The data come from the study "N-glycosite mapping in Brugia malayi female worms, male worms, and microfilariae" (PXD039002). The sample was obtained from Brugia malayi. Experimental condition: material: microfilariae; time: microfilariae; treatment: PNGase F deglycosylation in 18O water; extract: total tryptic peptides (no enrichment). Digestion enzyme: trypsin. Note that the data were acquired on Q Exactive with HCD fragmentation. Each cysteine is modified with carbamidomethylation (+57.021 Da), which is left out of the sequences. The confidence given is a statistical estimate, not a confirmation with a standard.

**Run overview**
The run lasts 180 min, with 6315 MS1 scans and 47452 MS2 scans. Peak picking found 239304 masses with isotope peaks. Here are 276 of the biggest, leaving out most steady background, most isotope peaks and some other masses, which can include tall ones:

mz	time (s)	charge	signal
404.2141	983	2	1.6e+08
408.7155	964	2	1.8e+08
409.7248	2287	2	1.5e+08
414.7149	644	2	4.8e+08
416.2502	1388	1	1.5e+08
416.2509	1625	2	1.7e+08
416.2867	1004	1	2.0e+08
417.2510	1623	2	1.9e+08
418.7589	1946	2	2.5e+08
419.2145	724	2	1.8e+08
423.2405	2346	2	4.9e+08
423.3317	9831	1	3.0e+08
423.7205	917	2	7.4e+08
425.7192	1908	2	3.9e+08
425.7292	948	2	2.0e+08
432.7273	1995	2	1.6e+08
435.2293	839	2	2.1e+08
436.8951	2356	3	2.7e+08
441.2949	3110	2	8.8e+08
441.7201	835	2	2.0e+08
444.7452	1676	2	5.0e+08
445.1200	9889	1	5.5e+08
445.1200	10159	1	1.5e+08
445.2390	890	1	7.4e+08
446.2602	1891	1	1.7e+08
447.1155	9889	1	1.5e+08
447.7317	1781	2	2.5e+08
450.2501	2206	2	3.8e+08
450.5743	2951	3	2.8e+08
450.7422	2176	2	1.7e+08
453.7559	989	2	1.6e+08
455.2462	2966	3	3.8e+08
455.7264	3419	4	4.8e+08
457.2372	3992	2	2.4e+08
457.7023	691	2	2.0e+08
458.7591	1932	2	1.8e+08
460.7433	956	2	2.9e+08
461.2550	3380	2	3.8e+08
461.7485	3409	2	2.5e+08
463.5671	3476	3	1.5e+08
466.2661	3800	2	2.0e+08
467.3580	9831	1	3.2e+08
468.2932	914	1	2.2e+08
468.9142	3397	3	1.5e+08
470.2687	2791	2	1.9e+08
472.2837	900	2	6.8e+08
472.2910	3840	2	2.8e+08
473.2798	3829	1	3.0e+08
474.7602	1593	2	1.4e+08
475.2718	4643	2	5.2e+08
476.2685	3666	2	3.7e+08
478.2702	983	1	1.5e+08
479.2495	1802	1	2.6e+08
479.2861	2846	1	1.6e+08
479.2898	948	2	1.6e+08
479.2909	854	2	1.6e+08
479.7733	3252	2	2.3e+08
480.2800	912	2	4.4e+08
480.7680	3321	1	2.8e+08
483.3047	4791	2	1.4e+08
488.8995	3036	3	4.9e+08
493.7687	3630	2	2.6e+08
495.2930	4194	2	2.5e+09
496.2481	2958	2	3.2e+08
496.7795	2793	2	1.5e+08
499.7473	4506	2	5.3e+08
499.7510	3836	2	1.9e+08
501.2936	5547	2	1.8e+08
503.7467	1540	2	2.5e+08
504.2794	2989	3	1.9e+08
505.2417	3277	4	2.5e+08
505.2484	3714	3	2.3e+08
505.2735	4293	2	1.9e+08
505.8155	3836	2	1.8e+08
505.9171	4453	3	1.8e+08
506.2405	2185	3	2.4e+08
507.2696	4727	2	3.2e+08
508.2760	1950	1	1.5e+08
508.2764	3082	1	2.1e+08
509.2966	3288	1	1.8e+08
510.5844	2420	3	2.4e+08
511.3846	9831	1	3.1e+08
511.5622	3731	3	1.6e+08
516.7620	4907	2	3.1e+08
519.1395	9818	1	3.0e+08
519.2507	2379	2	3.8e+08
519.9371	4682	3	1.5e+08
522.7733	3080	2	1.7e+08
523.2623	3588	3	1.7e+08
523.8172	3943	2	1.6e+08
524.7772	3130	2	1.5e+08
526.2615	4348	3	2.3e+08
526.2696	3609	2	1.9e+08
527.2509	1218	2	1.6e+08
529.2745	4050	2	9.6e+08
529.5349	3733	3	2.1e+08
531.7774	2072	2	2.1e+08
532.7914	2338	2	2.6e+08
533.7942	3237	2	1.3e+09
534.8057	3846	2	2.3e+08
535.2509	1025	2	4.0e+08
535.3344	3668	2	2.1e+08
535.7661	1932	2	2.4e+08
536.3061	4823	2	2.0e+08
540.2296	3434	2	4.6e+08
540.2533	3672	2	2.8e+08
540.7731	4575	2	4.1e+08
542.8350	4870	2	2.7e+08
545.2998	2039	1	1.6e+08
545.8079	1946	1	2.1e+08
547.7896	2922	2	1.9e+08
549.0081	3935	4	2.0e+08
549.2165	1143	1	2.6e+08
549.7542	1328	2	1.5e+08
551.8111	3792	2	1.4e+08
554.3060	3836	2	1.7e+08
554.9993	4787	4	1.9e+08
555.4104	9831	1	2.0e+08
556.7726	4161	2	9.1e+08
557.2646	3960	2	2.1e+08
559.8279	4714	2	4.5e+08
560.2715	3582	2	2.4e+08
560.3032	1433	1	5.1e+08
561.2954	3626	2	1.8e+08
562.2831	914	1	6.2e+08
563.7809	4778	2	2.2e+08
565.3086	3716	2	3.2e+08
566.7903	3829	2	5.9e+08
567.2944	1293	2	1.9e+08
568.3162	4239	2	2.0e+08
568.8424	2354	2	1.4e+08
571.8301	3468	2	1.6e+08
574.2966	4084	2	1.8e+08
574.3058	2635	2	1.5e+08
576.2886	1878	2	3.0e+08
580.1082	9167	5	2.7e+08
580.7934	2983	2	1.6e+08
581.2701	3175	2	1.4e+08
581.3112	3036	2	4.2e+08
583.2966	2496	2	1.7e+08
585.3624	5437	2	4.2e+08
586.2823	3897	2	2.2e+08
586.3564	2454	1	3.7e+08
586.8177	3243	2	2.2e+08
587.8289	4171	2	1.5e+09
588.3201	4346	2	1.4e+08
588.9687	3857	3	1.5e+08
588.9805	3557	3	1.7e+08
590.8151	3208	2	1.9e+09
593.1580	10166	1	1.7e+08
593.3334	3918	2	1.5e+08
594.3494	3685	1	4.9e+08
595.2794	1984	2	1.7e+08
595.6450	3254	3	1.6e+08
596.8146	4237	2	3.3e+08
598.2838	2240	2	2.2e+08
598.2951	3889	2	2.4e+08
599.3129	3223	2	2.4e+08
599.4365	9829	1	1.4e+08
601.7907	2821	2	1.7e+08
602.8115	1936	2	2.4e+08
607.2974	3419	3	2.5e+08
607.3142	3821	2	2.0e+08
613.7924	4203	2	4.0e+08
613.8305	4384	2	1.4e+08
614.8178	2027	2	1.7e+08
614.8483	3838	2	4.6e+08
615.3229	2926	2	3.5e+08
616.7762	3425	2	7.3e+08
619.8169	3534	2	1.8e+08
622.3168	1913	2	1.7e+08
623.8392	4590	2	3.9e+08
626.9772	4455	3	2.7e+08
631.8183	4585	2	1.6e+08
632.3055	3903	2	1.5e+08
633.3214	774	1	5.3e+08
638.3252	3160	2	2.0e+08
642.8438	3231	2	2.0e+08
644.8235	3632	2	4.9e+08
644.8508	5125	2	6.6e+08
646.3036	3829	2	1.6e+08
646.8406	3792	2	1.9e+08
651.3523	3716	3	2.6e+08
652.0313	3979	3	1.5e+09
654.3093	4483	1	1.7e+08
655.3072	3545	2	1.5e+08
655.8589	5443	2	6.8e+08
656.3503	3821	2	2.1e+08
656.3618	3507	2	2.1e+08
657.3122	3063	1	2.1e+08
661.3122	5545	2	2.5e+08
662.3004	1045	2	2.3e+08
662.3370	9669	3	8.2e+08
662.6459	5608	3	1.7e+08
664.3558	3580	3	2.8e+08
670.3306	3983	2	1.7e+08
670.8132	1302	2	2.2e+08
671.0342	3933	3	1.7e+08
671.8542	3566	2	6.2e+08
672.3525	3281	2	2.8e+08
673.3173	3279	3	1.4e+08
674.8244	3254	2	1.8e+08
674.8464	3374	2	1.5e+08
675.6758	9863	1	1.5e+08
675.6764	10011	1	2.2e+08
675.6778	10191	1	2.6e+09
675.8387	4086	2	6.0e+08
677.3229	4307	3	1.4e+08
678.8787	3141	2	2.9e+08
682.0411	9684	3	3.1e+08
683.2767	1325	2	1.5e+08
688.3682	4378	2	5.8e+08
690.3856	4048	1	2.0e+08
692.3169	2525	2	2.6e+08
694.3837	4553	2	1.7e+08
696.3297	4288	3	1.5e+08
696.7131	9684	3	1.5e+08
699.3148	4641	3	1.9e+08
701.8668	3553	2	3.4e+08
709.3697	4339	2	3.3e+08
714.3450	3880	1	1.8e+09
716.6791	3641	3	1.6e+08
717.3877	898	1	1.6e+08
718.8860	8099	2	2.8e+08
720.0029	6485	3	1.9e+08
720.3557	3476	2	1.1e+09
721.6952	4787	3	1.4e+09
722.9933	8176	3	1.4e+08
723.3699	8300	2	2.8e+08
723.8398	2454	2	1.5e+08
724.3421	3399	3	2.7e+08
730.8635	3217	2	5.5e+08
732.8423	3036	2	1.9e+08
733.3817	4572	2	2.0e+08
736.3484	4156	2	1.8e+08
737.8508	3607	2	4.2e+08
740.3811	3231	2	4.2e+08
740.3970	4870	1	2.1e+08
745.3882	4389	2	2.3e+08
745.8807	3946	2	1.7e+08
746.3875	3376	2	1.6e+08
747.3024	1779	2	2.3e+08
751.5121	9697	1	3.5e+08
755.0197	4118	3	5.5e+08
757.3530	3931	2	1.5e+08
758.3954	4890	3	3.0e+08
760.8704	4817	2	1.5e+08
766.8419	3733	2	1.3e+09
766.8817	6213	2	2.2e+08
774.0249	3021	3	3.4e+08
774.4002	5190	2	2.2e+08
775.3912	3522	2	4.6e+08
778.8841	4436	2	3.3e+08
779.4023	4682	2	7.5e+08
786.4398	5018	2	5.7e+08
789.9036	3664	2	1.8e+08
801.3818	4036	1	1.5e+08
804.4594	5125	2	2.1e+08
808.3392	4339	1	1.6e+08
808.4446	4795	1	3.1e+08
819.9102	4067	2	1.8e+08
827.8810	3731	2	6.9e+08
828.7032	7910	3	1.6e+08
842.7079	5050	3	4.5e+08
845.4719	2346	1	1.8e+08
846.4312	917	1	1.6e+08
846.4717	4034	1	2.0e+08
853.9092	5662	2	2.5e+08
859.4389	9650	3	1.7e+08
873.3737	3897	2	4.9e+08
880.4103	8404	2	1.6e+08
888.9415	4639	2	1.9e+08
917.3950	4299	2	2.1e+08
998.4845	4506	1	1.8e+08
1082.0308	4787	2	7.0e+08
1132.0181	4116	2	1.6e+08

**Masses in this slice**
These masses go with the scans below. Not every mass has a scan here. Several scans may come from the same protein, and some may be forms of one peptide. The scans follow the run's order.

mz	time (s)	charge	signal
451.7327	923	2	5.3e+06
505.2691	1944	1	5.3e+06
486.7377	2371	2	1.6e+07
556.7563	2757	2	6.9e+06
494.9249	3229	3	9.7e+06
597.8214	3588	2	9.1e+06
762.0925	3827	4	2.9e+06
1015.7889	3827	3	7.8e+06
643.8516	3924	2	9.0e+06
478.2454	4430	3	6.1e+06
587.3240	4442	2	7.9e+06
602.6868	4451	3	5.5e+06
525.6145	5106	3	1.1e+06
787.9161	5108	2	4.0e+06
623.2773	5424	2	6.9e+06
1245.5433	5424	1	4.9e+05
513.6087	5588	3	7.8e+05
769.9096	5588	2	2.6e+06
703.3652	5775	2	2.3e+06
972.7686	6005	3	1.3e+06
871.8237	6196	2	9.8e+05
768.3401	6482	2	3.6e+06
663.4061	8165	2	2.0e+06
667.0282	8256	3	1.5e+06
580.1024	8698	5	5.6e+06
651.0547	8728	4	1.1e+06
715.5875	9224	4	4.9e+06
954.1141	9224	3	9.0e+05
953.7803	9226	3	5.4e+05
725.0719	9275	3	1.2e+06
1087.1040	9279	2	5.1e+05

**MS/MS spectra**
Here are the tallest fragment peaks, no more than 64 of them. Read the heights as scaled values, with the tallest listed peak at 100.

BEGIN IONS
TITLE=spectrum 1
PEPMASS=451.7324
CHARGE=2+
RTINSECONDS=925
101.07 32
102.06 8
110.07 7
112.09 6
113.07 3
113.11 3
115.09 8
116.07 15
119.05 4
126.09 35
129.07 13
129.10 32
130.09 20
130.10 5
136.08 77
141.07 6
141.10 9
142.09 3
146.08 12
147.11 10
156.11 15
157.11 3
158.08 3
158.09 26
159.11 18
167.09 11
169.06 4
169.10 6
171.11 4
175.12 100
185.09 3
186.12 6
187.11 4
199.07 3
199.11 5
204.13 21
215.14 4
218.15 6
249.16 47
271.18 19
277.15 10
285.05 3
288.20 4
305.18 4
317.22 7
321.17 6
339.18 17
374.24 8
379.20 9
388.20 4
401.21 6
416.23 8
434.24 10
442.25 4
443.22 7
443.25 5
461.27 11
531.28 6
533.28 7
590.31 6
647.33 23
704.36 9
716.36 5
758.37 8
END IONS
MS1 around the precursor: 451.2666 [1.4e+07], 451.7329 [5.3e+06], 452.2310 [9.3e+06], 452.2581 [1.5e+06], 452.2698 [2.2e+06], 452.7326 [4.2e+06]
What each peak is:
m/z 129.10: y1-H2O
m/z 130.09: y1-NH3
m/z 147.11: y1
m/z 704.36: y7
m/z 102.06: immonium E
m/z 443.22: precursor-NH3²⁺
m/z 401.21: y8²⁺
m/z 218.15: y2
m/z 199.11: b2
m/z 171.11: a2
Putative peptide: TPSGNVEAK, 90%
Protein: BMA-LIN-40, isoform e (Bma-lin-40, A0A0J9Y7L9)

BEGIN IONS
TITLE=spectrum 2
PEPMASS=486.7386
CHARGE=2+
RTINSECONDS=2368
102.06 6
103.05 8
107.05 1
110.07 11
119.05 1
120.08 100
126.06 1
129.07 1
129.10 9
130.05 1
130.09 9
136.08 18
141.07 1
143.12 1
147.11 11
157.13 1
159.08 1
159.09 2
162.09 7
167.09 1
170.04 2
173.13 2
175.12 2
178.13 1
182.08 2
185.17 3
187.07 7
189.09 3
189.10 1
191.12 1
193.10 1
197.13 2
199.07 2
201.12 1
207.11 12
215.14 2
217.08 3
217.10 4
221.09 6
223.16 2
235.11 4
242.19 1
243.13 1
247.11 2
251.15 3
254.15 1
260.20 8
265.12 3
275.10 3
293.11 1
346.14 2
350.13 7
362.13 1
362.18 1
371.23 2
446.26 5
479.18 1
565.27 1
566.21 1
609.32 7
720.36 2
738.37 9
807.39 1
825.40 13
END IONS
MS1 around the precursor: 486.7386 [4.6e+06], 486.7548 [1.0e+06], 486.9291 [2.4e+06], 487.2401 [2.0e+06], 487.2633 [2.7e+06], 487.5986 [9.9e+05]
What each peak is:
m/z 120.08: immonium F
m/z 136.08: immonium Y
m/z 825.40: y7
m/z 207.11: a2
m/z 147.11: y1
m/z 129.10: y1-H2O
m/z 738.37: y6
m/z 130.09: y1-NH3
m/z 260.20: y2
m/z 609.32: y5
m/z 187.07: internal GE
m/z 350.13: internal EYG
m/z 221.09: internal YG
m/z 102.06: immonium E
m/z 446.26: y4
m/z 217.10: b2-H2O
m/z 235.11: b2
m/z 275.10: internal EY-H2O
m/z 217.08: internal SE
m/z 265.12: internal EY-CO
m/z 189.09: internal SE-CO
m/z 199.07: internal SE-H2O
m/z 215.14: internal EI-CO
m/z 371.23: y3-H2O
m/z 720.36: y6-H2O
m/z 346.14: b3-H2O
m/z 243.13: internal EI
m/z 159.08: internal GE-CO
m/z 193.10: internal YG-CO
m/z 242.19: y2-H2O
m/z 479.18: internal EYGE
m/z 807.39: y7-H2O
m/z 293.11: internal EY
Putative peptide: FSEYGEIK, 99%
Protein: RNA-binding protein 8A (bma-rnp-4, A0A0K0JI98)

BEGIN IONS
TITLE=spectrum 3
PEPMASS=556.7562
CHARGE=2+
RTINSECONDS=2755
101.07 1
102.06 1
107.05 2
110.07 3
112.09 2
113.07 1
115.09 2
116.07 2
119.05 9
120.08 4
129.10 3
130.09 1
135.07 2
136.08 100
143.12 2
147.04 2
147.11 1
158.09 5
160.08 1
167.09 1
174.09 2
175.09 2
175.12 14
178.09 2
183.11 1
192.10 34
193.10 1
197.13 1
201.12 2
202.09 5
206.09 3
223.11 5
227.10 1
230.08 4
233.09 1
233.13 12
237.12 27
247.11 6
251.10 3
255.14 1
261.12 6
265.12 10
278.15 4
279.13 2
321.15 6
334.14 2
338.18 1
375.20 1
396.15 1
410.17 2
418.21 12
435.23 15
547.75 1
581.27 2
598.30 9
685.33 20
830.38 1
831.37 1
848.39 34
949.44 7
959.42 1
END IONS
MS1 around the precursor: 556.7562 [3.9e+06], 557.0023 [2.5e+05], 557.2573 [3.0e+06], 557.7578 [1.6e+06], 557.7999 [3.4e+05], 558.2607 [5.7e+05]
What each peak is:
m/z 136.08: immonium Y
m/z 848.39: y6
m/z 237.12: a2
m/z 685.33: y5
m/z 435.23: y3
m/z 175.12: y1
m/z 418.21: y3-NH3
m/z 233.13: internal YP-CO
m/z 265.12: b2
m/z 598.30: y4
m/z 949.44: y7
m/z 321.15: y2-NH3
m/z 247.11: b2-H2O
m/z 261.12: internal YP
m/z 223.11: internal YS-CO
m/z 158.09: y1-NH3
m/z 251.10: internal YS
m/z 112.09: immonium R-NH3
m/z 410.17: b3-H2O
m/z 581.27: y4-NH3
m/z 547.75: precursor-H2O²⁺
m/z 233.09: internal YS-H2O
m/z 831.37: y6-NH3
m/z 338.18: y2
m/z 830.38: y6-H2O
Putative peptide: YTYSYPYR, 99%
Protein: Bm9618 (Bm9618, A0A0H5S5G3)

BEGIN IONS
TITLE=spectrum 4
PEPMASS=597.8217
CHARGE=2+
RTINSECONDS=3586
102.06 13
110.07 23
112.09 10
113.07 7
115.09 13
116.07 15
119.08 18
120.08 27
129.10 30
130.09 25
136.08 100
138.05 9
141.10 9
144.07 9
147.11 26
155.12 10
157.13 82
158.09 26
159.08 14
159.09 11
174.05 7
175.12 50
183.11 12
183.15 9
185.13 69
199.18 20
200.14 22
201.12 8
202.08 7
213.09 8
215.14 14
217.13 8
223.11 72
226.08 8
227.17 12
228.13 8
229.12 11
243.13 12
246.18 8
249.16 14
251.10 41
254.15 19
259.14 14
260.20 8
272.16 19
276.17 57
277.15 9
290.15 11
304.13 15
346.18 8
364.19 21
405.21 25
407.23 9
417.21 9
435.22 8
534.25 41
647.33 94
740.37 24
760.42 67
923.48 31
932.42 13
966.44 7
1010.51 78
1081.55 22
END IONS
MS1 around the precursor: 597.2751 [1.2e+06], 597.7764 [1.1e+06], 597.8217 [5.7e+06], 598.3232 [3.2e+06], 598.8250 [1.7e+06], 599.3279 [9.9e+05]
What each peak is:
m/z 136.08: immonium Y
m/z 647.33: y5
m/z 157.13: a2
m/z 1010.51: y8
m/z 223.11: internal SY-CO
m/z 185.13: b2
m/z 760.42: y6
m/z 276.17: y2
m/z 175.12: y1
m/z 534.25: y4
m/z 251.10: internal SY
m/z 923.48: y7
m/z 158.09: y1-NH3
m/z 405.21: y3
m/z 1081.55: y9
m/z 364.19: internal SYL
m/z 199.18: internal LL-CO
m/z 254.15: b3-H2O
m/z 272.16: b3
m/z 215.14: internal LE-CO
m/z 159.08: internal AS
m/z 259.14: y2-NH3
m/z 249.16: internal YL-CO
m/z 102.06: immonium E
m/z 243.13: internal LE
m/z 227.17: internal LL
m/z 112.09: immonium R-NH3
m/z 277.15: internal YL
m/z 417.21: b4-H2O
m/z 407.23: a4
m/z 435.22: b4
m/z 346.18: internal SYL-H2O
Putative peptide: LASYLLEETR, 99%
Protein: BMA-UGGT-1 (Bma-uggt-1, A0A0K0JDM9)

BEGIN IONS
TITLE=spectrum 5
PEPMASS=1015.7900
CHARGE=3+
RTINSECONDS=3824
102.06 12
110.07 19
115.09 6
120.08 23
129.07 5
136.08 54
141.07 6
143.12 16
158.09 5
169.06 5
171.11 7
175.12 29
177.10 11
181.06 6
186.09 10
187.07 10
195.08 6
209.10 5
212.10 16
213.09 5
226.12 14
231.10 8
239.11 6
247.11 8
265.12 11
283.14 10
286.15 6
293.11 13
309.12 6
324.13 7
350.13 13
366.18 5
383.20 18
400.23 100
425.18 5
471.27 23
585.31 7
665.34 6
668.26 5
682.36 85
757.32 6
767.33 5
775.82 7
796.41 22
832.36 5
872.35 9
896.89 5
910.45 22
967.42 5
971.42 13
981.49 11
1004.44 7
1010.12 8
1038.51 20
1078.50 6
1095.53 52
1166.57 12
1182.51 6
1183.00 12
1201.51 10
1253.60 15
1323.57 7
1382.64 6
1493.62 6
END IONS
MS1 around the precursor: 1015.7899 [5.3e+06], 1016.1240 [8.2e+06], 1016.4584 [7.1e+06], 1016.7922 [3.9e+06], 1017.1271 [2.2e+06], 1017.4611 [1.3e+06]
What each peak is:
m/z 400.23: y3
m/z 682.36: y6
m/z 136.08: immonium Y
m/z 1095.53: y11
m/z 175.12: y1
m/z 471.27: y4
m/z 120.08: immonium F
m/z 910.45: y8
m/z 796.41: y7
m/z 1038.51: y10
m/z 110.07: immonium H
m/z 383.20: y3-NH3
m/z 143.12: internal GL-CO
m/z 212.10: internal NP
m/z 1253.60: y13
m/z 226.12: internal PQ
m/z 971.42: b10
m/z 293.11: internal EY
m/z 350.13: internal YEG
m/z 1183.00: b24²⁺ M+1
m/z 102.06: immonium E
m/z 1166.57: y12
m/z 265.12: internal EY-CO
m/z 981.49: y9
m/z 177.10: a2
m/z 1201.51: b12
m/z 186.09: internal AN
m/z 187.07: internal GE
m/z 283.14: internal PNA
m/z 872.35: b9
m/z 231.10: internal ET
m/z 1010.12: precursor-NH3³⁺
m/z 585.31: y5
m/z 171.11: internal GL
m/z 1323.57: b27²⁺
m/z 1004.44: b20²⁺
m/z 775.82: b15²⁺
m/z 324.13: internal HAD
m/z 1182.51: b24²⁺
m/z 1078.50: y11-NH3
m/z 757.32: b8
m/z 1493.62: b14
m/z 286.15: y2-NH3
m/z 665.34: y6-NH3
m/z 1382.64: y14
m/z 239.11: internal TH
m/z 129.07: internal AG
m/z 832.36: b16²⁺
m/z 425.18: internal GETH
m/z 896.89: b17²⁺
m/z 158.09: y1-NH3
m/z 209.10: internal HA
m/z 213.09: internal ET-H2O
m/z 169.06: internal GE-H2O
Putative peptide: GFGGETHADVTEYEGLESAGGANNPNAPQR, 99%
Protein: RNA-binding protein 8A (bma-rnp-4, A0A0K0JI98)

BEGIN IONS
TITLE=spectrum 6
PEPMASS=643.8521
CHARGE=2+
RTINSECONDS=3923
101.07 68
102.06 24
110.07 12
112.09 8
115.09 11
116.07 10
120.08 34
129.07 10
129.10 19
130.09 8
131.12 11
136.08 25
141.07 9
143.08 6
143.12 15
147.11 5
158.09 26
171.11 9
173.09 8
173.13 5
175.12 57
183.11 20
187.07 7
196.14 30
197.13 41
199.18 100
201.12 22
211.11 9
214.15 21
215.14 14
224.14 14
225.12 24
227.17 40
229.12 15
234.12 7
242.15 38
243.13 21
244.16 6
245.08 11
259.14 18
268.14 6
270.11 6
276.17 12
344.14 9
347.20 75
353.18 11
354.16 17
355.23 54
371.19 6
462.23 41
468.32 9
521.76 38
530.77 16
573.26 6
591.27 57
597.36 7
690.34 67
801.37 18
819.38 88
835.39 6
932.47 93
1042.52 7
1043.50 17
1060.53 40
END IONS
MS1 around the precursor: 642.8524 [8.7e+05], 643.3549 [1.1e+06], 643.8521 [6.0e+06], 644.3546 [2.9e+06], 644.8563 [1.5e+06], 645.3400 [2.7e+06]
What each peak is:
m/z 199.18: a2
m/z 932.47: y8
m/z 819.38: y7
m/z 347.20: y3
m/z 101.07: immonium Q
m/z 690.34: y6
m/z 175.12: y1
m/z 591.27: y5
m/z 355.23: b3
m/z 462.23: y4
m/z 227.17: b2
m/z 1060.53: y9
m/z 242.15: internal LQ
m/z 521.76: y9-H2O²⁺
m/z 158.09: y1-NH3
m/z 225.12: internal LE-H2O
m/z 102.06: immonium E
m/z 201.12: internal EV-CO
m/z 243.13: internal LE
m/z 214.15: internal LQ-CO
m/z 801.37: y7-H2O
m/z 259.14: y2-NH3
m/z 1043.50: y9-NH3
m/z 530.77: y9²⁺
m/z 229.12: internal EV
m/z 215.14: internal LE-CO
m/z 276.17: y2
m/z 353.18: internal QLE-H2O
m/z 245.08: internal ED
m/z 211.11: internal EV-H2O
m/z 344.14: internal VED
m/z 468.32: b4
m/z 173.09: internal AT
m/z 112.09: immonium R-NH3
m/z 597.36: b5
m/z 1042.52: y9-H2O
m/z 187.07: internal DA
m/z 371.19: internal QLE
m/z 573.26: y5-H2O
Putative peptide: LLQLEVEDATR, 99%
Protein: Branchpoint-bridging protein (Bma-sfa-1, A0A0J9XV33)

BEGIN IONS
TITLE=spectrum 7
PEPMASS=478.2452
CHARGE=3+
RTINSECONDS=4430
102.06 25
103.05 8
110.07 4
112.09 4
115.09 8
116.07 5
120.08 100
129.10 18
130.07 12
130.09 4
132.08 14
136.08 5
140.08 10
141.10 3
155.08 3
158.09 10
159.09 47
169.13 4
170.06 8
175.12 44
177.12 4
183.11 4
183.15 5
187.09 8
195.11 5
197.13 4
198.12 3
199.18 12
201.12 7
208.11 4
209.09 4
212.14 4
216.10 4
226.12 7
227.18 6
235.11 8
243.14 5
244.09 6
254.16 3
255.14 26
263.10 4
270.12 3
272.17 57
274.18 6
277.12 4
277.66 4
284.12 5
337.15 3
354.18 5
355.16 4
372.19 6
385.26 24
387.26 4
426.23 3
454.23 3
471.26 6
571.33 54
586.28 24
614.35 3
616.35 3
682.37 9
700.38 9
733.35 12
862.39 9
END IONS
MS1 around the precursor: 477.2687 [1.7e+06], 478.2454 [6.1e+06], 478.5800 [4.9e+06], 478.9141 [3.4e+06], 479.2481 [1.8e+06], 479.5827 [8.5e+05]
What each peak is:
m/z 120.08: immonium F
m/z 272.17: y2
m/z 571.33: y4
m/z 159.09: immonium W
m/z 175.12: y1
m/z 255.14: y2-NH3
m/z 102.06: immonium E
m/z 385.26: y3
m/z 586.28: b5
m/z 733.35: b6
m/z 158.09: y1-NH3
m/z 700.38: y5
m/z 682.37: y5-H2O
m/z 862.39: b7
m/z 235.11: internal DF-CO
m/z 226.12: b2-NH3
m/z 244.09: internal NE
m/z 471.26: b4
m/z 372.19: b3
m/z 243.14: b2
m/z 354.18: b3-H2O
m/z 355.16: b3-NH3
m/z 277.66: y4-NH3²⁺
m/z 112.09: immonium R-NH3
m/z 216.10: internal NE-CO
m/z 263.10: internal DF
m/z 277.12: internal FE
m/z 454.23: b4-NH3
m/z 254.16: y2-H2O
Putative peptide: KNEVDFEWIPR, 99%
Protein: Translocon-associated protein subunit alpha (bma-trap-1, A0A0I9N7M7)

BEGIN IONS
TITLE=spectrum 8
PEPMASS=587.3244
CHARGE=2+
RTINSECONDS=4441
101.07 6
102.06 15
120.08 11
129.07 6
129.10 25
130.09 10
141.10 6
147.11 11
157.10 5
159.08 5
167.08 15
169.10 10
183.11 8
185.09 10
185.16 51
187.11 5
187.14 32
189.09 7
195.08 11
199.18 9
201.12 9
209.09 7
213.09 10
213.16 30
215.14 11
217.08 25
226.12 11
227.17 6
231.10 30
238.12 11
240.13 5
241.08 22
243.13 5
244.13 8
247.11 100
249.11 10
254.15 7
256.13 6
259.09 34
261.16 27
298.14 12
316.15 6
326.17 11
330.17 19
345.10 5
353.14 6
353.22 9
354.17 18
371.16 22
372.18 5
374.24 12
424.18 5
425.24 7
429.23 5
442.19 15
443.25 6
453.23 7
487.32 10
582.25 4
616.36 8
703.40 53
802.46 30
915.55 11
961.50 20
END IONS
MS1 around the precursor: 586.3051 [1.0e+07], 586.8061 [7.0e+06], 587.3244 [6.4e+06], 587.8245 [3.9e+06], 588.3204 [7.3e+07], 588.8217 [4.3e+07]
What each peak is:
m/z 703.40: y6
m/z 259.09: b2
m/z 802.46: y7
m/z 231.10: a2
m/z 261.16: y2
m/z 129.10: y1-H2O
m/z 241.08: b2-H2O
m/z 330.17: internal SEL
m/z 354.17: b3-H2O
m/z 102.06: a1
m/z 374.24: y3
m/z 298.14: internal VSE-H2O
m/z 147.11: y1
m/z 915.55: y8
m/z 487.32: y4
m/z 130.09: y1-NH3
m/z 616.36: y5
m/z 244.13: y2-NH3
m/z 453.23: b4-H2O
m/z 443.25: internal SELL
m/z 316.15: internal VSE
m/z 429.23: internal EIVS
m/z 372.18: b3
Putative peptide: EEIVSELLNK, 99%
Protein: BMA-UGGT-1 (Bma-uggt-1, A0A0K0JDM9)

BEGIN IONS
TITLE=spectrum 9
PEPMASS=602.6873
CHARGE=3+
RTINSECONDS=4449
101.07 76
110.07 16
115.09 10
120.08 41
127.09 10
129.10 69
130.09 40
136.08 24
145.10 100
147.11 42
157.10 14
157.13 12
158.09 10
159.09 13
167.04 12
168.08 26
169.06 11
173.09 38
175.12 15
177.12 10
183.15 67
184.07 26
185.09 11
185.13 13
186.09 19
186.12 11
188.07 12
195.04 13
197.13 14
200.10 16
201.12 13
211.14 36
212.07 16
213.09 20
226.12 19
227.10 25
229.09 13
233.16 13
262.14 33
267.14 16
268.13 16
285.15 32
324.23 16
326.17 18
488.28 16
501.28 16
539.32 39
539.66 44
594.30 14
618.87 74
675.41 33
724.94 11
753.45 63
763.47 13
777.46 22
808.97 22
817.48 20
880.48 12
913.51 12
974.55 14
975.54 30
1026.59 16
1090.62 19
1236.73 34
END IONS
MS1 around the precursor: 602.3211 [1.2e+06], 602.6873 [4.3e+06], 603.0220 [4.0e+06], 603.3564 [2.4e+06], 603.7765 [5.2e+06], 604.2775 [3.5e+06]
What each peak is:
m/z 145.10: a2
m/z 101.07: immonium Q
m/z 618.87: y11²⁺
m/z 129.10: y1-H2O
m/z 753.45: y14²⁺
m/z 147.11: y1
m/z 130.09: y1-NH3
m/z 173.09: b2
m/z 1236.73: y11
m/z 262.14: y2
m/z 675.41: y12²⁺
m/z 285.15: internal QGV
m/z 808.97: y15-NH3²⁺
m/z 817.48: y15²⁺
m/z 326.17: internal PEV
m/z 324.23: internal LPI
m/z 1026.59: y9
m/z 913.51: y8
m/z 724.94: y13²⁺
Putative peptide: TAQGVLPILARPEVVDK, 99%
Protein: Branchpoint-bridging protein (Bma-sfa-1, A0A0J9XV33)

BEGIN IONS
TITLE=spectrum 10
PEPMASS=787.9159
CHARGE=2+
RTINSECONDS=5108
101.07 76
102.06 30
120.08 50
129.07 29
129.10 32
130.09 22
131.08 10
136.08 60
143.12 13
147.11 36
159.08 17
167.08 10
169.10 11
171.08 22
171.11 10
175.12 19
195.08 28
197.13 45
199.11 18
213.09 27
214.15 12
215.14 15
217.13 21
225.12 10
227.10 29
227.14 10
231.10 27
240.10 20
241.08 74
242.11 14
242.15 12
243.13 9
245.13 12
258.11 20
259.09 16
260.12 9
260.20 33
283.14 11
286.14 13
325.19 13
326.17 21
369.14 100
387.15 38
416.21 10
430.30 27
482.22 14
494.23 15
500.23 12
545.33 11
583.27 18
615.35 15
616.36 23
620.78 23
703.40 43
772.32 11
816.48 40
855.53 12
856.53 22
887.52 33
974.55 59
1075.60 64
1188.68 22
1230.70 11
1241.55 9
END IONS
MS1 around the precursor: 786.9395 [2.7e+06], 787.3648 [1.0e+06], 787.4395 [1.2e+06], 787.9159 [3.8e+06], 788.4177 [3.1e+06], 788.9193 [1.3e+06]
What each peak is:
m/z 369.14: b3-H2O
m/z 101.07: immonium Q
m/z 241.08: b2-H2O
m/z 1075.60: y11
m/z 974.55: y10
m/z 197.13: internal LT-H2O
m/z 703.40: y7
m/z 816.48: y8
m/z 387.15: b3
m/z 147.11: y1
m/z 260.20: y2
m/z 887.52: y9
m/z 129.10: y1-H2O
m/z 102.06: a1
m/z 231.10: a2
m/z 430.30: y4
m/z 616.36: y6
m/z 130.09: y1-NH3
m/z 1188.68: y12
m/z 240.10: internal EQ-H2O
m/z 258.11: internal EQ
m/z 583.27: b5-H2O
m/z 159.08: internal SA
m/z 259.09: b2
m/z 215.14: internal LT
m/z 482.22: b4-H2O
m/z 242.11: internal TSA-H2O
m/z 143.12: internal GI-CO
m/z 286.14: internal DGI
m/z 214.15: internal QL-CO
m/z 500.23: b4
m/z 242.15: internal QL
m/z 545.33: y5
m/z 131.08: internal SA-CO
m/z 171.11: internal GI
m/z 260.12: internal TSA
Putative peptide: EEQLTSALSADGILK, 99%
Protein: Bm16888 (Bm16888, A0A0H5SQC3)

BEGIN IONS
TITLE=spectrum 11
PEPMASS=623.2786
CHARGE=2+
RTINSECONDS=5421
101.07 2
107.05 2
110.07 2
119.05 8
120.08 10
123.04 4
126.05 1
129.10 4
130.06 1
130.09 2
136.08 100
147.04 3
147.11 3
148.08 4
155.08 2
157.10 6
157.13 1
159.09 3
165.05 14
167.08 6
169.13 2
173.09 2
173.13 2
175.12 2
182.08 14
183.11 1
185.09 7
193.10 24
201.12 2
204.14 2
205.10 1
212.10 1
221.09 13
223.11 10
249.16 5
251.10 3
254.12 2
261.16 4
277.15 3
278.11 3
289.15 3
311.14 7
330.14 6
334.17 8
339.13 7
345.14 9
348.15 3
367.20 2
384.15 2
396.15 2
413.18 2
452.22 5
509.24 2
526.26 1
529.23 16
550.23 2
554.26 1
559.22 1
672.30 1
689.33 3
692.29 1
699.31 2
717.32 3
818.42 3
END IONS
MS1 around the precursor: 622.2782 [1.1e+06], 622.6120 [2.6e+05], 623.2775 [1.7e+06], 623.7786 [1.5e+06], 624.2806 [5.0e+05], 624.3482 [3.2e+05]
What each peak is:
m/z 136.08: immonium Y
m/z 193.10: a2
m/z 529.23: y4
m/z 182.08: y1
m/z 221.09: b2
m/z 223.11: internal SY-CO
m/z 345.14: y2
m/z 334.17: b3
m/z 185.09: internal PS
m/z 167.08: internal PS-H2O
m/z 157.10: internal PS-CO
m/z 330.14: internal YPS-H2O
m/z 249.16: internal YL-CO
m/z 348.15: internal YPS
m/z 251.10: internal SY
m/z 277.15: internal YL
m/z 689.33: a6
m/z 717.32: b6
m/z 384.15: internal YGY
m/z 699.31: b6-H2O
m/z 554.26: b5
m/z 526.26: a5
m/z 692.29: y5
Putative peptide: GYLYGYPSYY, 99%
Protein: Bm9618 (Bm9618, A0A0H5S5G3)

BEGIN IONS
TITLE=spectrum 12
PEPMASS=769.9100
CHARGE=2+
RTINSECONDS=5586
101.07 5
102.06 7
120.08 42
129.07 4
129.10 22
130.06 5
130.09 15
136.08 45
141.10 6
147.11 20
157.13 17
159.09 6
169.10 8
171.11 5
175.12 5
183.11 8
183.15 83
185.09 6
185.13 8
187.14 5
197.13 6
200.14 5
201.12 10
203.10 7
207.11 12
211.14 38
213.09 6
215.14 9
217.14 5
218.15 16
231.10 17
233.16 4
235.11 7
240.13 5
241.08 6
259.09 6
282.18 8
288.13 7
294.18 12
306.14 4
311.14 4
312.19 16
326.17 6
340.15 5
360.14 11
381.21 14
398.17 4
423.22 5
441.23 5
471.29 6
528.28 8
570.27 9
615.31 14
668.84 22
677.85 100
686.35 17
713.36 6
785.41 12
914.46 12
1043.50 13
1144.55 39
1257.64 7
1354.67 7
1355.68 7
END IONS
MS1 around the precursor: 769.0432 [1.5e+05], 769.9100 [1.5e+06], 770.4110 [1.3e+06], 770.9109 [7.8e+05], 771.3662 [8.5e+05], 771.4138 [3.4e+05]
What each peak is:
m/z 677.85: y12²⁺
m/z 183.15: internal PL-CO
m/z 136.08: immonium Y
m/z 120.08: immonium F
m/z 1144.55: y10
m/z 211.14: internal PL
m/z 668.84: y12-H2O²⁺
m/z 129.10: y1-H2O
m/z 147.11: y1
m/z 686.35: y6
m/z 157.13: a2
m/z 231.10: internal TE
m/z 218.15: y2
m/z 312.19: internal PLT
m/z 130.09: y1-NH3
m/z 381.21: y3
m/z 615.31: y5
m/z 1043.50: y9
m/z 785.41: y7
m/z 914.46: y8
m/z 207.11: internal SF-CO
m/z 294.18: internal PLT-H2O
m/z 360.14: internal TEE
m/z 201.12: y2-NH3
m/z 570.27: internal PLTEE
m/z 215.14: internal LT
m/z 282.18: b3
m/z 185.13: b2
m/z 528.28: y4
m/z 169.10: internal AP
m/z 203.10: internal TE-CO
m/z 235.11: internal SF
m/z 1257.64: y11
m/z 288.13: internal ASF-H2O
m/z 102.06: immonium E
m/z 713.36: y13²⁺
m/z 213.09: internal TE-H2O
m/z 259.09: internal EE
m/z 197.13: internal LT-H2O
m/z 141.10: internal AP-CO
m/z 241.08: internal EE-H2O
m/z 187.14: internal LT-CO
m/z 200.14: y2-H2O
m/z 441.23: internal PLTE
m/z 171.11: internal VA
m/z 398.17: internal SFY
m/z 306.14: internal ASF
m/z 311.14: internal FY
Putative peptide: LAPLTEEVASFYAK, 99%
Protein: DNA topoisomerase I (bma-top-1, A0A0K0JHA5)

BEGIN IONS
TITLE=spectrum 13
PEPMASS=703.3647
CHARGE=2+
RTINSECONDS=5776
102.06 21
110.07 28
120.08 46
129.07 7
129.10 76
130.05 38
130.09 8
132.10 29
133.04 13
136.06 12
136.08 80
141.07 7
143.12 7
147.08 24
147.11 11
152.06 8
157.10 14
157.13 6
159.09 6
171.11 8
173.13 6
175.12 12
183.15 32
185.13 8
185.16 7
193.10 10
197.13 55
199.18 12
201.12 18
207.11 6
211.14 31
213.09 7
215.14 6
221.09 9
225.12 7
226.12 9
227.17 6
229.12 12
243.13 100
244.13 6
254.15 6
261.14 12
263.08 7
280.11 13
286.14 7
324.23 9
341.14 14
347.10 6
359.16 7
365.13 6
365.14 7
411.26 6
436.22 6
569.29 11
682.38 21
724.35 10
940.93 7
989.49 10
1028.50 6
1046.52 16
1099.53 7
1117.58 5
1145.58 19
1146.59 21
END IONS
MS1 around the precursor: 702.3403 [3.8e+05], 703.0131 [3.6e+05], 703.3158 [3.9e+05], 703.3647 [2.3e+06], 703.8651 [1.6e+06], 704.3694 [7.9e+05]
What each peak is:
m/z 243.13: y2-H2O
m/z 136.08: immonium Y
m/z 132.10: y1
m/z 1146.59: b11 M+1
m/z 102.06: immonium E
m/z 682.38: b6
m/z 1145.58: b11
m/z 1046.52: b10
m/z 341.14: b3-H2O
m/z 261.14: y2
m/z 569.29: b5
m/z 989.49: b9
m/z 724.35: y7
m/z 324.23: internal PLL
m/z 365.14: internal SGYG
m/z 286.14: internal GVE
m/z 359.16: b3
m/z 411.26: internal PLLS
m/z 1028.50: b10-H2O
m/z 1117.58: a11
Putative peptide: DDKPLLSGYGVEL, 98%
Protein: BMA-UGGT-1 (Bma-uggt-1, A0A0K0JDM9)

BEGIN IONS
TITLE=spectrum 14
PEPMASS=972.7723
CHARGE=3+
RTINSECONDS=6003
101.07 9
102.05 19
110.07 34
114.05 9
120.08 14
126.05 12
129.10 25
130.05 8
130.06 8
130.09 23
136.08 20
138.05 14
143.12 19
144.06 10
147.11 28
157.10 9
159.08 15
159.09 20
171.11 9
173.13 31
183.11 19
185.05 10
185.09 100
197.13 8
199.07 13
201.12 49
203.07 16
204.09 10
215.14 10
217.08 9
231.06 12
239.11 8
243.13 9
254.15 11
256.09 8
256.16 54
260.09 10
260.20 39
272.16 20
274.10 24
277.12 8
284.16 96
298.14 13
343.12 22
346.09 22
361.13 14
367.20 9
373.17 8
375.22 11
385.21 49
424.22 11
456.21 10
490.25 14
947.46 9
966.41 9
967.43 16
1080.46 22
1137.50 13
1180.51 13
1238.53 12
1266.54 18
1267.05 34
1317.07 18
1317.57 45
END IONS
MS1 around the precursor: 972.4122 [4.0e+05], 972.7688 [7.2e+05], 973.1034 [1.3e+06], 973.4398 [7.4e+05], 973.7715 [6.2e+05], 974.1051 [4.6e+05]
What each peak is:
m/z 185.09: b2
m/z 284.16: b3
m/z 256.16: a3
m/z 385.21: b4
m/z 201.12: internal VT
m/z 1317.57: y23²⁺ M+1
m/z 260.20: y2
m/z 1267.05: y22²⁺ M+1
m/z 110.07: immonium H
m/z 173.13: internal VT-CO
m/z 147.11: y1
m/z 129.10: y1-H2O
m/z 274.10: internal TGD
m/z 130.09: y1-NH3
m/z 1080.46: y18²⁺
m/z 346.09: internal DDD
m/z 272.16: internal AVT
m/z 183.11: internal VT-H2O
m/z 102.05: immonium E
m/z 143.12: internal AV-CO
m/z 1266.54: y22²⁺
m/z 1317.07: y23²⁺
m/z 203.07: internal DS
m/z 159.08: internal TG
m/z 490.25: y4
m/z 361.13: internal TGDS
m/z 199.07: internal TD-H2O
m/z 1180.51: y20²⁺
m/z 231.06: internal DD
m/z 424.22: b5-H2O
m/z 375.22: y3
m/z 254.15: internal AVT-H2O
m/z 215.14: internal IE-CO
m/z 260.09: internal GDS
m/z 185.05: internal DS-H2O
m/z 217.08: internal TD
m/z 114.05: b1
m/z 966.41: y16²⁺
m/z 243.13: internal IE
m/z 367.20: b4-H2O
m/z 101.07: immonium Q
m/z 157.10: a2
m/z 171.11: internal AV
m/z 947.46: y8
m/z 373.17: internal VTGD
m/z 239.11: internal HT
m/z 256.09: internal TGD-H2O
Putative peptide: (ac)-AAVTGDSIEVDDDMELEHTDQIDDLK, 90%
Protein: RNA-binding protein 8A (bma-rnp-4, A0A0K0JI98)

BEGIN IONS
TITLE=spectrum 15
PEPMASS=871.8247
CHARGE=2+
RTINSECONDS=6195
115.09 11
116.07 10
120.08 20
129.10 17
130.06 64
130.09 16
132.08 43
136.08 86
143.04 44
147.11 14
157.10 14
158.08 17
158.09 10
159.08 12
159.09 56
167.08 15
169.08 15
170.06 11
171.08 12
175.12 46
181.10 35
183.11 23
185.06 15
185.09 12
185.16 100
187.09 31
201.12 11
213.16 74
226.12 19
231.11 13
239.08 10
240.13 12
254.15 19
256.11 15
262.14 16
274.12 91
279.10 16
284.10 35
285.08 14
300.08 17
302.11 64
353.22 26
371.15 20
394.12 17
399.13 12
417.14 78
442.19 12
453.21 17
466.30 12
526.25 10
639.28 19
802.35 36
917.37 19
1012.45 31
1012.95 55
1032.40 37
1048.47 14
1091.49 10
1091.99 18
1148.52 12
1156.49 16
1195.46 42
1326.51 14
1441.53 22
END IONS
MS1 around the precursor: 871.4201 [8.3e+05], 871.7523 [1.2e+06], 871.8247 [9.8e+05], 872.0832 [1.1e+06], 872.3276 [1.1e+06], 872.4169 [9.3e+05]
What each peak is:
m/z 274.12: a2
m/z 136.08: immonium Y
m/z 417.14: b3
m/z 302.11: b2
m/z 159.09: immonium W
m/z 175.12: y1
m/z 1195.46: y8
m/z 1032.40: y7
m/z 802.35: y5
m/z 284.10: b2-H2O
m/z 1441.53: y10
m/z 639.28: y4
m/z 917.37: y6
m/z 453.21: y3
m/z 394.12: internal YDD
m/z 1326.51: y9
m/z 399.13: b3-H2O
m/z 158.09: y1-NH3
Putative peptide: DWDMYDDYWYDR, 98%
Protein: Bm9618 (Bm9618, A0A0H5S5G3)

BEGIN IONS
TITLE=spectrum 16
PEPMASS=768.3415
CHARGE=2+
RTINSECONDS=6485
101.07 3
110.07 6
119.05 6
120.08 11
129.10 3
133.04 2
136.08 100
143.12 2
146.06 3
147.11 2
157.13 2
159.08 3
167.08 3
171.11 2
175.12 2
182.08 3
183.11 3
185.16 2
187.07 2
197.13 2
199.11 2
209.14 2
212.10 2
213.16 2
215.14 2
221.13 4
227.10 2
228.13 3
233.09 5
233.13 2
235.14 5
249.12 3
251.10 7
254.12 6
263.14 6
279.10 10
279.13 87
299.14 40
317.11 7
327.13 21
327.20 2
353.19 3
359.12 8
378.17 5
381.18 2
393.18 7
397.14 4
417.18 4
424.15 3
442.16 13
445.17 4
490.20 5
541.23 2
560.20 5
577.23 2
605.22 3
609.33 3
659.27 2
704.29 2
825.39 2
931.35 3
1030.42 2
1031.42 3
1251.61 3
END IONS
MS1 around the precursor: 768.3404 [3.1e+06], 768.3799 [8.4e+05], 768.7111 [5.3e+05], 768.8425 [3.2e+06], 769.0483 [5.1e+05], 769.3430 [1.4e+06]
What each peak is:
m/z 136.08: immonium Y
m/z 279.13: y2
m/z 299.14: a2
m/z 327.13: b2
m/z 442.16: internal YYD
m/z 279.10: internal YD
m/z 251.10: internal YD-CO
m/z 393.18: y3
m/z 263.14: internal YV
m/z 490.20: b3
m/z 378.17: internal DYV
m/z 235.14: internal YV-CO
m/z 605.22: internal YYYD
m/z 228.13: internal LN
m/z 182.08: y1
m/z 1031.42: b7 M+1
m/z 931.35: b6
m/z 185.16: internal VL-CO
m/z 1030.42: b7
m/z 212.10: internal NP
m/z 541.23: internal YDYV
m/z 213.16: internal VL
m/z 327.20: internal VLN
Putative peptide: YYYYDYVLNPY, 99%
Protein: Bm9618 (Bm9618, A0A0H5S5G3)

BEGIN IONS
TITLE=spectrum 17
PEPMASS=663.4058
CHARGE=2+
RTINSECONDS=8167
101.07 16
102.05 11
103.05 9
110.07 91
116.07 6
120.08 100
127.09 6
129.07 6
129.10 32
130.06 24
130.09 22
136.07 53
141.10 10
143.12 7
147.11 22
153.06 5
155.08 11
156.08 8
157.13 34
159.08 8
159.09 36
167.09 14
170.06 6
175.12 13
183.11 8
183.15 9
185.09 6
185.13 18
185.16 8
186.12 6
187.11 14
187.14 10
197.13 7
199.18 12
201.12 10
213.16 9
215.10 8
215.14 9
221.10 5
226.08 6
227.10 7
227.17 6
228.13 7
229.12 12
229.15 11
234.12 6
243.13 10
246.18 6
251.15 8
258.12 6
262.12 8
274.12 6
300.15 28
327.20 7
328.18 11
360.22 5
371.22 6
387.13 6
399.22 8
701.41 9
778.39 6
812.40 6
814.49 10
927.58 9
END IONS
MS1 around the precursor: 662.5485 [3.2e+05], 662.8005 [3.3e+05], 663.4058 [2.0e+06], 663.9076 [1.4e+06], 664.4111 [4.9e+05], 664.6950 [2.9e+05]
What each peak is:
m/z 157.13: a2
m/z 129.10: y1-H2O
m/z 300.15: b3
m/z 147.11: y1
m/z 130.09: y1-NH3
m/z 185.13: b2
m/z 328.18: internal LDV
m/z 229.15: y2-NH3
m/z 102.05: immonium E
m/z 814.49: y7
m/z 701.41: y6
m/z 927.58: y8
m/z 399.22: b4
m/z 327.20: internal VLN
m/z 371.22: a4
m/z 246.18: y2
m/z 360.22: y3
Putative peptide: ALDVLIEVLNVK, 99%
Protein: BMA-UGGT-1 (Bma-uggt-1, A0A0K0JDM9)

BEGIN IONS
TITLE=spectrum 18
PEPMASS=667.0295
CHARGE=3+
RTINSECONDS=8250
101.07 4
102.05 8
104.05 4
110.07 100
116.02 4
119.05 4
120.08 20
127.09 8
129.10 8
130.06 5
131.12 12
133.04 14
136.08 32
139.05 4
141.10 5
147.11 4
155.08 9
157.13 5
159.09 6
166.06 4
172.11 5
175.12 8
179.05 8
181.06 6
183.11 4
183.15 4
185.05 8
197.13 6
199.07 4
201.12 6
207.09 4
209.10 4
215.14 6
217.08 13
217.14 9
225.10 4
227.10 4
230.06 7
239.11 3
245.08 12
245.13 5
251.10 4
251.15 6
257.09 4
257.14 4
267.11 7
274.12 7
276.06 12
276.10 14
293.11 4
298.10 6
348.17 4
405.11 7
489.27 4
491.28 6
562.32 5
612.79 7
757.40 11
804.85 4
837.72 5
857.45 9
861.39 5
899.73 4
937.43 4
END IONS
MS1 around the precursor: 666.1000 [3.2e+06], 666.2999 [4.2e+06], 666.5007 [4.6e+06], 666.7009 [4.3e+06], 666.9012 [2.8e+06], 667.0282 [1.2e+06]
What each peak is: no ion series assigned
Putative peptide: unknown

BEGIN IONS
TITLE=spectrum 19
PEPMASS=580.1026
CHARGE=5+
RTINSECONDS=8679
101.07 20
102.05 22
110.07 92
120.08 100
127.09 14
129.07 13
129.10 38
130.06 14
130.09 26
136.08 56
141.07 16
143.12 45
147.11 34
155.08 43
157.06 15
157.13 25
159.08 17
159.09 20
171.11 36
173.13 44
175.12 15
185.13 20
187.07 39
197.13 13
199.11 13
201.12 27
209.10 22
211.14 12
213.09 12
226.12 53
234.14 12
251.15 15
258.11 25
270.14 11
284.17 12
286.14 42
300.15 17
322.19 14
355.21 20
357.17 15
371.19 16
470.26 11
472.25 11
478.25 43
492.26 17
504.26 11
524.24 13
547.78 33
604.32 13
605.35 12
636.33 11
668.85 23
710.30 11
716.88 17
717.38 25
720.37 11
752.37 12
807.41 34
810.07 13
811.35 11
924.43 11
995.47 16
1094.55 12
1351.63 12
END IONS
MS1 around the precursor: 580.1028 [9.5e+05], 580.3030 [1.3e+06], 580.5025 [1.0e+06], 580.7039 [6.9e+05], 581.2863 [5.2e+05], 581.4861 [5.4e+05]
What each peak is: no ion series assigned
Putative peptide: unassigned

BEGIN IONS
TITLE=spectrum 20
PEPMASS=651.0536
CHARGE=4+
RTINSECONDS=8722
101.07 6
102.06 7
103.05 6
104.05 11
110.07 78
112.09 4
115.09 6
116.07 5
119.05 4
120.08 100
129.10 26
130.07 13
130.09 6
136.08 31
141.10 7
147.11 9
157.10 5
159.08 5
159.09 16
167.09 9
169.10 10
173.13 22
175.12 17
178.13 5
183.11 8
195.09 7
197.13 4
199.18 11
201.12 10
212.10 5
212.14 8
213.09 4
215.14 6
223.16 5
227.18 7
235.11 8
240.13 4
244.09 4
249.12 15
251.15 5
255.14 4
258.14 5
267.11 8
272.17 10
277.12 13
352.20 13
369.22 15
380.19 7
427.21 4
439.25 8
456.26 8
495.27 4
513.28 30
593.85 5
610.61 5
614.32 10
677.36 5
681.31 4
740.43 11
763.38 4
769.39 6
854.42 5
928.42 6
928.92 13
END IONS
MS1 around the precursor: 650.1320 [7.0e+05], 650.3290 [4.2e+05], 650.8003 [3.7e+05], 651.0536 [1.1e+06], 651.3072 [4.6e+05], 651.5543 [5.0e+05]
What each peak is:
m/z 120.08: immonium F
m/z 110.07: immonium H
m/z 513.28: y5
m/z 175.12: y1
m/z 249.12: a2
m/z 369.22: y3
m/z 352.20: y3-NH3
m/z 928.92: b15²⁺ M+1
m/z 277.12: b2
m/z 199.18: internal IL-CO
m/z 104.05: immonium M
m/z 614.32: y6
m/z 272.17: y2
m/z 167.09: internal GH-CO
m/z 456.26: y4
m/z 267.11: internal EH
m/z 102.06: immonium E
m/z 380.19: internal LEH
m/z 227.18: internal IL
m/z 195.09: internal GH
m/z 928.42: b15²⁺
m/z 769.39: b6
m/z 251.15: internal HI
m/z 223.16: internal HI-CO
m/z 159.08: internal TG
m/z 112.09: immonium R-NH3
m/z 495.27: y5-H2O
m/z 255.14: y2-NH3
Putative peptide: FELEHILLEGHCFDDMTGSPPR as its M+1 isotope, 90%
Protein: BMA-UGGT-1 (Bma-uggt-1, A0A0K0JDM9)

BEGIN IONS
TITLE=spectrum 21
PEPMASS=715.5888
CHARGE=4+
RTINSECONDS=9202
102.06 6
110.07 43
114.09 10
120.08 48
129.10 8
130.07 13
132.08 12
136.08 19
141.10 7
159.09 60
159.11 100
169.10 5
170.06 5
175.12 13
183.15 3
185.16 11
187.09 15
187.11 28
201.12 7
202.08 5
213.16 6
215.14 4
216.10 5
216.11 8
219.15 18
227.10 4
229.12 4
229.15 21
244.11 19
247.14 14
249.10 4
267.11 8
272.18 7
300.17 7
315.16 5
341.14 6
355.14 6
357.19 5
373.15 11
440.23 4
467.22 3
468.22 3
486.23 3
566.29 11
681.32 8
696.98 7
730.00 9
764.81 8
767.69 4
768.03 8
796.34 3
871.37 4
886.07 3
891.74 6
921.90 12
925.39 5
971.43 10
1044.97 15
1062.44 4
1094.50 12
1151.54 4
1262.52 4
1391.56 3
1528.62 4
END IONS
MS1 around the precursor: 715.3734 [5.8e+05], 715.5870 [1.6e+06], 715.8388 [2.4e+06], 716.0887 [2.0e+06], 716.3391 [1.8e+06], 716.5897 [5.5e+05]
What each peak is:
m/z 159.11: a2
m/z 159.09: immonium W
m/z 120.08: immonium F
m/z 110.07: immonium H
m/z 187.11: b2
m/z 244.11: internal GW
m/z 136.08: immonium Y
m/z 219.15: internal VF-CO
m/z 1044.97: y17²⁺
m/z 247.14: internal VF
m/z 175.12: y1
m/z 1094.50: y18²⁺
m/z 921.90: y15²⁺
m/z 566.29: y4
m/z 373.15: internal EGW
m/z 185.16: internal IV-CO
m/z 971.43: y16²⁺
m/z 730.00: y18³⁺
m/z 768.03: y19³⁺ M+1
m/z 681.32: y5
m/z 267.11: internal HE
m/z 764.81: y12²⁺
m/z 216.11: internal GW-CO
m/z 272.18: internal WI-CO
m/z 696.98: y17³⁺
m/z 201.12: internal VT
m/z 300.17: internal WI
m/z 355.14: internal EGW-H2O
m/z 102.06: immonium E
m/z 213.16: internal IV
m/z 891.74: y22³⁺
m/z 925.39: y7
m/z 169.10: b2-H2O
m/z 357.19: internal GWI
m/z 216.10: internal TN
m/z 315.16: internal VTN
m/z 229.12: internal VE
m/z 767.69: y19³⁺
m/z 1062.44: y8
m/z 1262.52: y10
m/z 1528.62: y12
m/z 871.37: y14²⁺
m/z 249.10: internal HE-H2O
m/z 796.34: y6
m/z 1391.56: y11
m/z 467.22: y3
m/z 486.23: internal EGWI
Putative peptide: SVEGWIVFVTNVHEEAHEDDVYER, 99%
Protein: RNA-binding protein 8A (bma-rnp-4, A0A0K0JI98)

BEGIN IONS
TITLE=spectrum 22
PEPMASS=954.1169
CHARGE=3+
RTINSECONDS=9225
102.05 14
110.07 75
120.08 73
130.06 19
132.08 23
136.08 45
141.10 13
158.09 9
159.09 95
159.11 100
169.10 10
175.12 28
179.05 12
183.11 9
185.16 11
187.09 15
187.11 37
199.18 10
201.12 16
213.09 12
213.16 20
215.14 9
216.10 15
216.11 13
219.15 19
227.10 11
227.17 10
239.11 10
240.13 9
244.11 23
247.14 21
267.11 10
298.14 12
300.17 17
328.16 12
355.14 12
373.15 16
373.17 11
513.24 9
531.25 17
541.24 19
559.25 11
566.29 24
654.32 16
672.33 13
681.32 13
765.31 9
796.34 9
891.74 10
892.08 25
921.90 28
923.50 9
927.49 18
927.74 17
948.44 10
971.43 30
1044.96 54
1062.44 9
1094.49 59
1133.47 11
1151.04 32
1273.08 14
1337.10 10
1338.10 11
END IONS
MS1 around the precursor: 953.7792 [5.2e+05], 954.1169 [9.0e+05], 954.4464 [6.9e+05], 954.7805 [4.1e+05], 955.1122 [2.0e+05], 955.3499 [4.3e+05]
What each peak is:
m/z 159.11: a2
m/z 159.09: immonium W
m/z 110.07: immonium H
m/z 120.08: immonium F
m/z 1094.49: y18²⁺
m/z 1044.96: y17²⁺
m/z 136.08: immonium Y
m/z 187.11: b2
m/z 1151.04: y19²⁺
m/z 971.43: y16²⁺
m/z 175.12: y1
m/z 921.90: y15²⁺
m/z 892.08: y22³⁺ M+1
m/z 566.29: y4
m/z 244.11: internal GW
m/z 247.14: internal VF
m/z 213.16: internal IV
m/z 541.24: b5-H2O
m/z 219.15: internal VF-CO
m/z 531.25: a5
m/z 300.17: internal WI
m/z 654.32: b6-H2O
m/z 201.12: internal VT
m/z 373.15: internal EGW
m/z 216.10: internal TN
m/z 102.05: immonium E
m/z 216.11: internal GW-CO
m/z 681.32: y5
m/z 672.33: b6
m/z 298.14: b3-H2O
m/z 355.14: internal EGW-H2O
m/z 559.25: b5
m/z 1133.47: y9
m/z 373.17: b4
m/z 185.16: internal IV-CO
m/z 891.74: y22³⁺
m/z 169.10: b2-H2O
m/z 239.11: internal HE-CO
m/z 1337.10: y22²⁺
m/z 267.11: internal HE
m/z 1062.44: y8
m/z 796.34: y6
m/z 158.09: y1-NH3
m/z 183.11: internal VT-H2O
Putative peptide: SVEGWIVFVTNVHEEAHEDDVYER as its M+1 isotope, 99%
Protein: RNA-binding protein 8A (bma-rnp-4, A0A0K0JI98)

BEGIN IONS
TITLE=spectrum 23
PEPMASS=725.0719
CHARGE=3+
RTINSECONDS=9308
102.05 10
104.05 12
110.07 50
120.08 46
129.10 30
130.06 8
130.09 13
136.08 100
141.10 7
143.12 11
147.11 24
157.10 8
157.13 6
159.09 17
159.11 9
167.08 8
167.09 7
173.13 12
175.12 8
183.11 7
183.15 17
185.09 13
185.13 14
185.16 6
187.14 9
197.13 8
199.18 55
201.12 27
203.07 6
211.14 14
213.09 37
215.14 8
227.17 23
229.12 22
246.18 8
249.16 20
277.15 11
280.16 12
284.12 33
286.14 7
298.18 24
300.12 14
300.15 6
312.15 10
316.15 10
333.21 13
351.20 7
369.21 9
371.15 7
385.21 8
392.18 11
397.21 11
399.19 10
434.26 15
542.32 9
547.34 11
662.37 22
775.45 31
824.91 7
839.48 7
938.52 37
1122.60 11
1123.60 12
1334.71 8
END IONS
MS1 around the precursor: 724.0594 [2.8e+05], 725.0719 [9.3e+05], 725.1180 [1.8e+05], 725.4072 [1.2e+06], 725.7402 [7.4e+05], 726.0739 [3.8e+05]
What each peak is:
m/z 136.08: immonium Y
m/z 199.18: a2
m/z 938.52: y8
m/z 284.12: internal PDA
m/z 775.45: y7
m/z 129.10: y1-H2O
m/z 298.18: internal SPL
m/z 147.11: y1
m/z 227.17: b2
m/z 662.37: y6
m/z 434.26: y4
m/z 300.12: internal DSP
m/z 130.09: y1-NH3
m/z 333.21: y3
m/z 1123.60: b11 M+1
m/z 280.16: internal SPL-H2O
m/z 397.21: internal PDAL
m/z 547.34: y5
m/z 392.18: internal YLD
m/z 1122.60: b11
m/z 316.15: internal LDS
m/z 542.32: b5
m/z 1334.71: y12
m/z 246.18: y2
m/z 385.21: internal SPLS
m/z 839.48: b8
m/z 371.15: internal SPDA
m/z 300.15: internal DAL
Putative peptide: LILDSPLSPDALYLDLTSVK, 99%
Protein: BMA-UGGT-1 (Bma-uggt-1, A0A0K0JDM9)

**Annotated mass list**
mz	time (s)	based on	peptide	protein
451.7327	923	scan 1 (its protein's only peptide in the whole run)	TPSGNVEAK	Bma-lin-40 (rests on one peptide)
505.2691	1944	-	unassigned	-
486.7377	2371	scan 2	FSEYGEIK	bma-rnp-4
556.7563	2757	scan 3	YTYSYPYR	Bm9618 (A0A0H5S5G3)
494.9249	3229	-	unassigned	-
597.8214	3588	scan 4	LASYLLEETR	Bma-uggt-1
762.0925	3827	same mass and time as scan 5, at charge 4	GFGGETHADVTEYEGLESAGGANNPNAPQR	bma-rnp-4
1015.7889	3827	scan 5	GFGGETHADVTEYEGLESAGGANNPNAPQR	bma-rnp-4
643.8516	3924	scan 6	LLQLEVEDATR	Bma-sfa-1
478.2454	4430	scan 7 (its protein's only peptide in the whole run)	KNEVDFEWIPR	bma-trap-1 (rests on one peptide)
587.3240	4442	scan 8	EEIVSELLNK	Bma-uggt-1
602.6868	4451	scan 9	TAQGVLPILARPEVVDK	Bma-sfa-1
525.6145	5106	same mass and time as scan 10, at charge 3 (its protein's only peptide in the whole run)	EEQLTSALSADGILK	Bm16888 (A0A0H5SQC3) (rests on one peptide)
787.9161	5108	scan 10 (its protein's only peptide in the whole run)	EEQLTSALSADGILK	Bm16888 (A0A0H5SQC3) (rests on one peptide)
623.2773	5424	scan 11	GYLYGYPSYY	Bm9618 (A0A0H5S5G3)
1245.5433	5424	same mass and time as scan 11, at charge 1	GYLYGYPSYY	Bm9618 (A0A0H5S5G3)
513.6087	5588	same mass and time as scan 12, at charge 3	LAPLTEEVASFYAK	bma-top-1
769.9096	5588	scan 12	LAPLTEEVASFYAK	bma-top-1
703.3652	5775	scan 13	DDKPLLSGYGVEL	Bma-uggt-1
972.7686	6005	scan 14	(ac)-AAVTGDSIEVDDDMELEHTDQIDDLK	bma-rnp-4
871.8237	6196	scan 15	DWDMYDDYWYDR	Bm9618 (A0A0H5S5G3)
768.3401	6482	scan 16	YYYYDYVLNPY	Bm9618 (A0A0H5S5G3)
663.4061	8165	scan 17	ALDVLIEVLNVK	Bma-uggt-1
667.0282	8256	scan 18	unassigned	-
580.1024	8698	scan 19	unassigned	-
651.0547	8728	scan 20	FELEHILLEGHCFDDMTGSPPR as its M+1 isotope	Bma-uggt-1
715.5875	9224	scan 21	SVEGWIVFVTNVHEEAHEDDVYER	bma-rnp-4
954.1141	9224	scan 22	SVEGWIVFVTNVHEEAHEDDVYER as its M+1 isotope	bma-rnp-4
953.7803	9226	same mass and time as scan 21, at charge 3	SVEGWIVFVTNVHEEAHEDDVYER	bma-rnp-4
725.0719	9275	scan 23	LILDSPLSPDALYLDLTSVK	Bma-uggt-1
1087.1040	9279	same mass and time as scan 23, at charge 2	LILDSPLSPDALYLDLTSVK	Bma-uggt-1

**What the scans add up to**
- Scans 2, 5, 14, 21 and 22: 4 peptides of RNA-binding protein 8A (bma-rnp-4, A0A0K0JI98). These scans cover residues 2-27 and 37-98 of its 159 residues.
- Scans 3, 11, 15 and 16: 4 peptides of Bm9618 (Bm9618, A0A0H5S5G3). These scans cover residues 57-68, 85-95, 110-119 and 134-141 of its 181 residues.
- Scans 4, 8, 13, 17, 20 and 23: 6 peptides of BMA-UGGT-1 (Bma-uggt-1, A0A0K0JDM9). These scans cover residues 95-104, 224-236, 555-566, 684-703, 819-828 and 1094-1115 of its 1532 residues.
- Scans 6 and 9: 2 peptides of Branchpoint-bridging protein (Bma-sfa-1, A0A0J9XV33). These scans cover residues 181-197 and 250-260 of its 685 residues.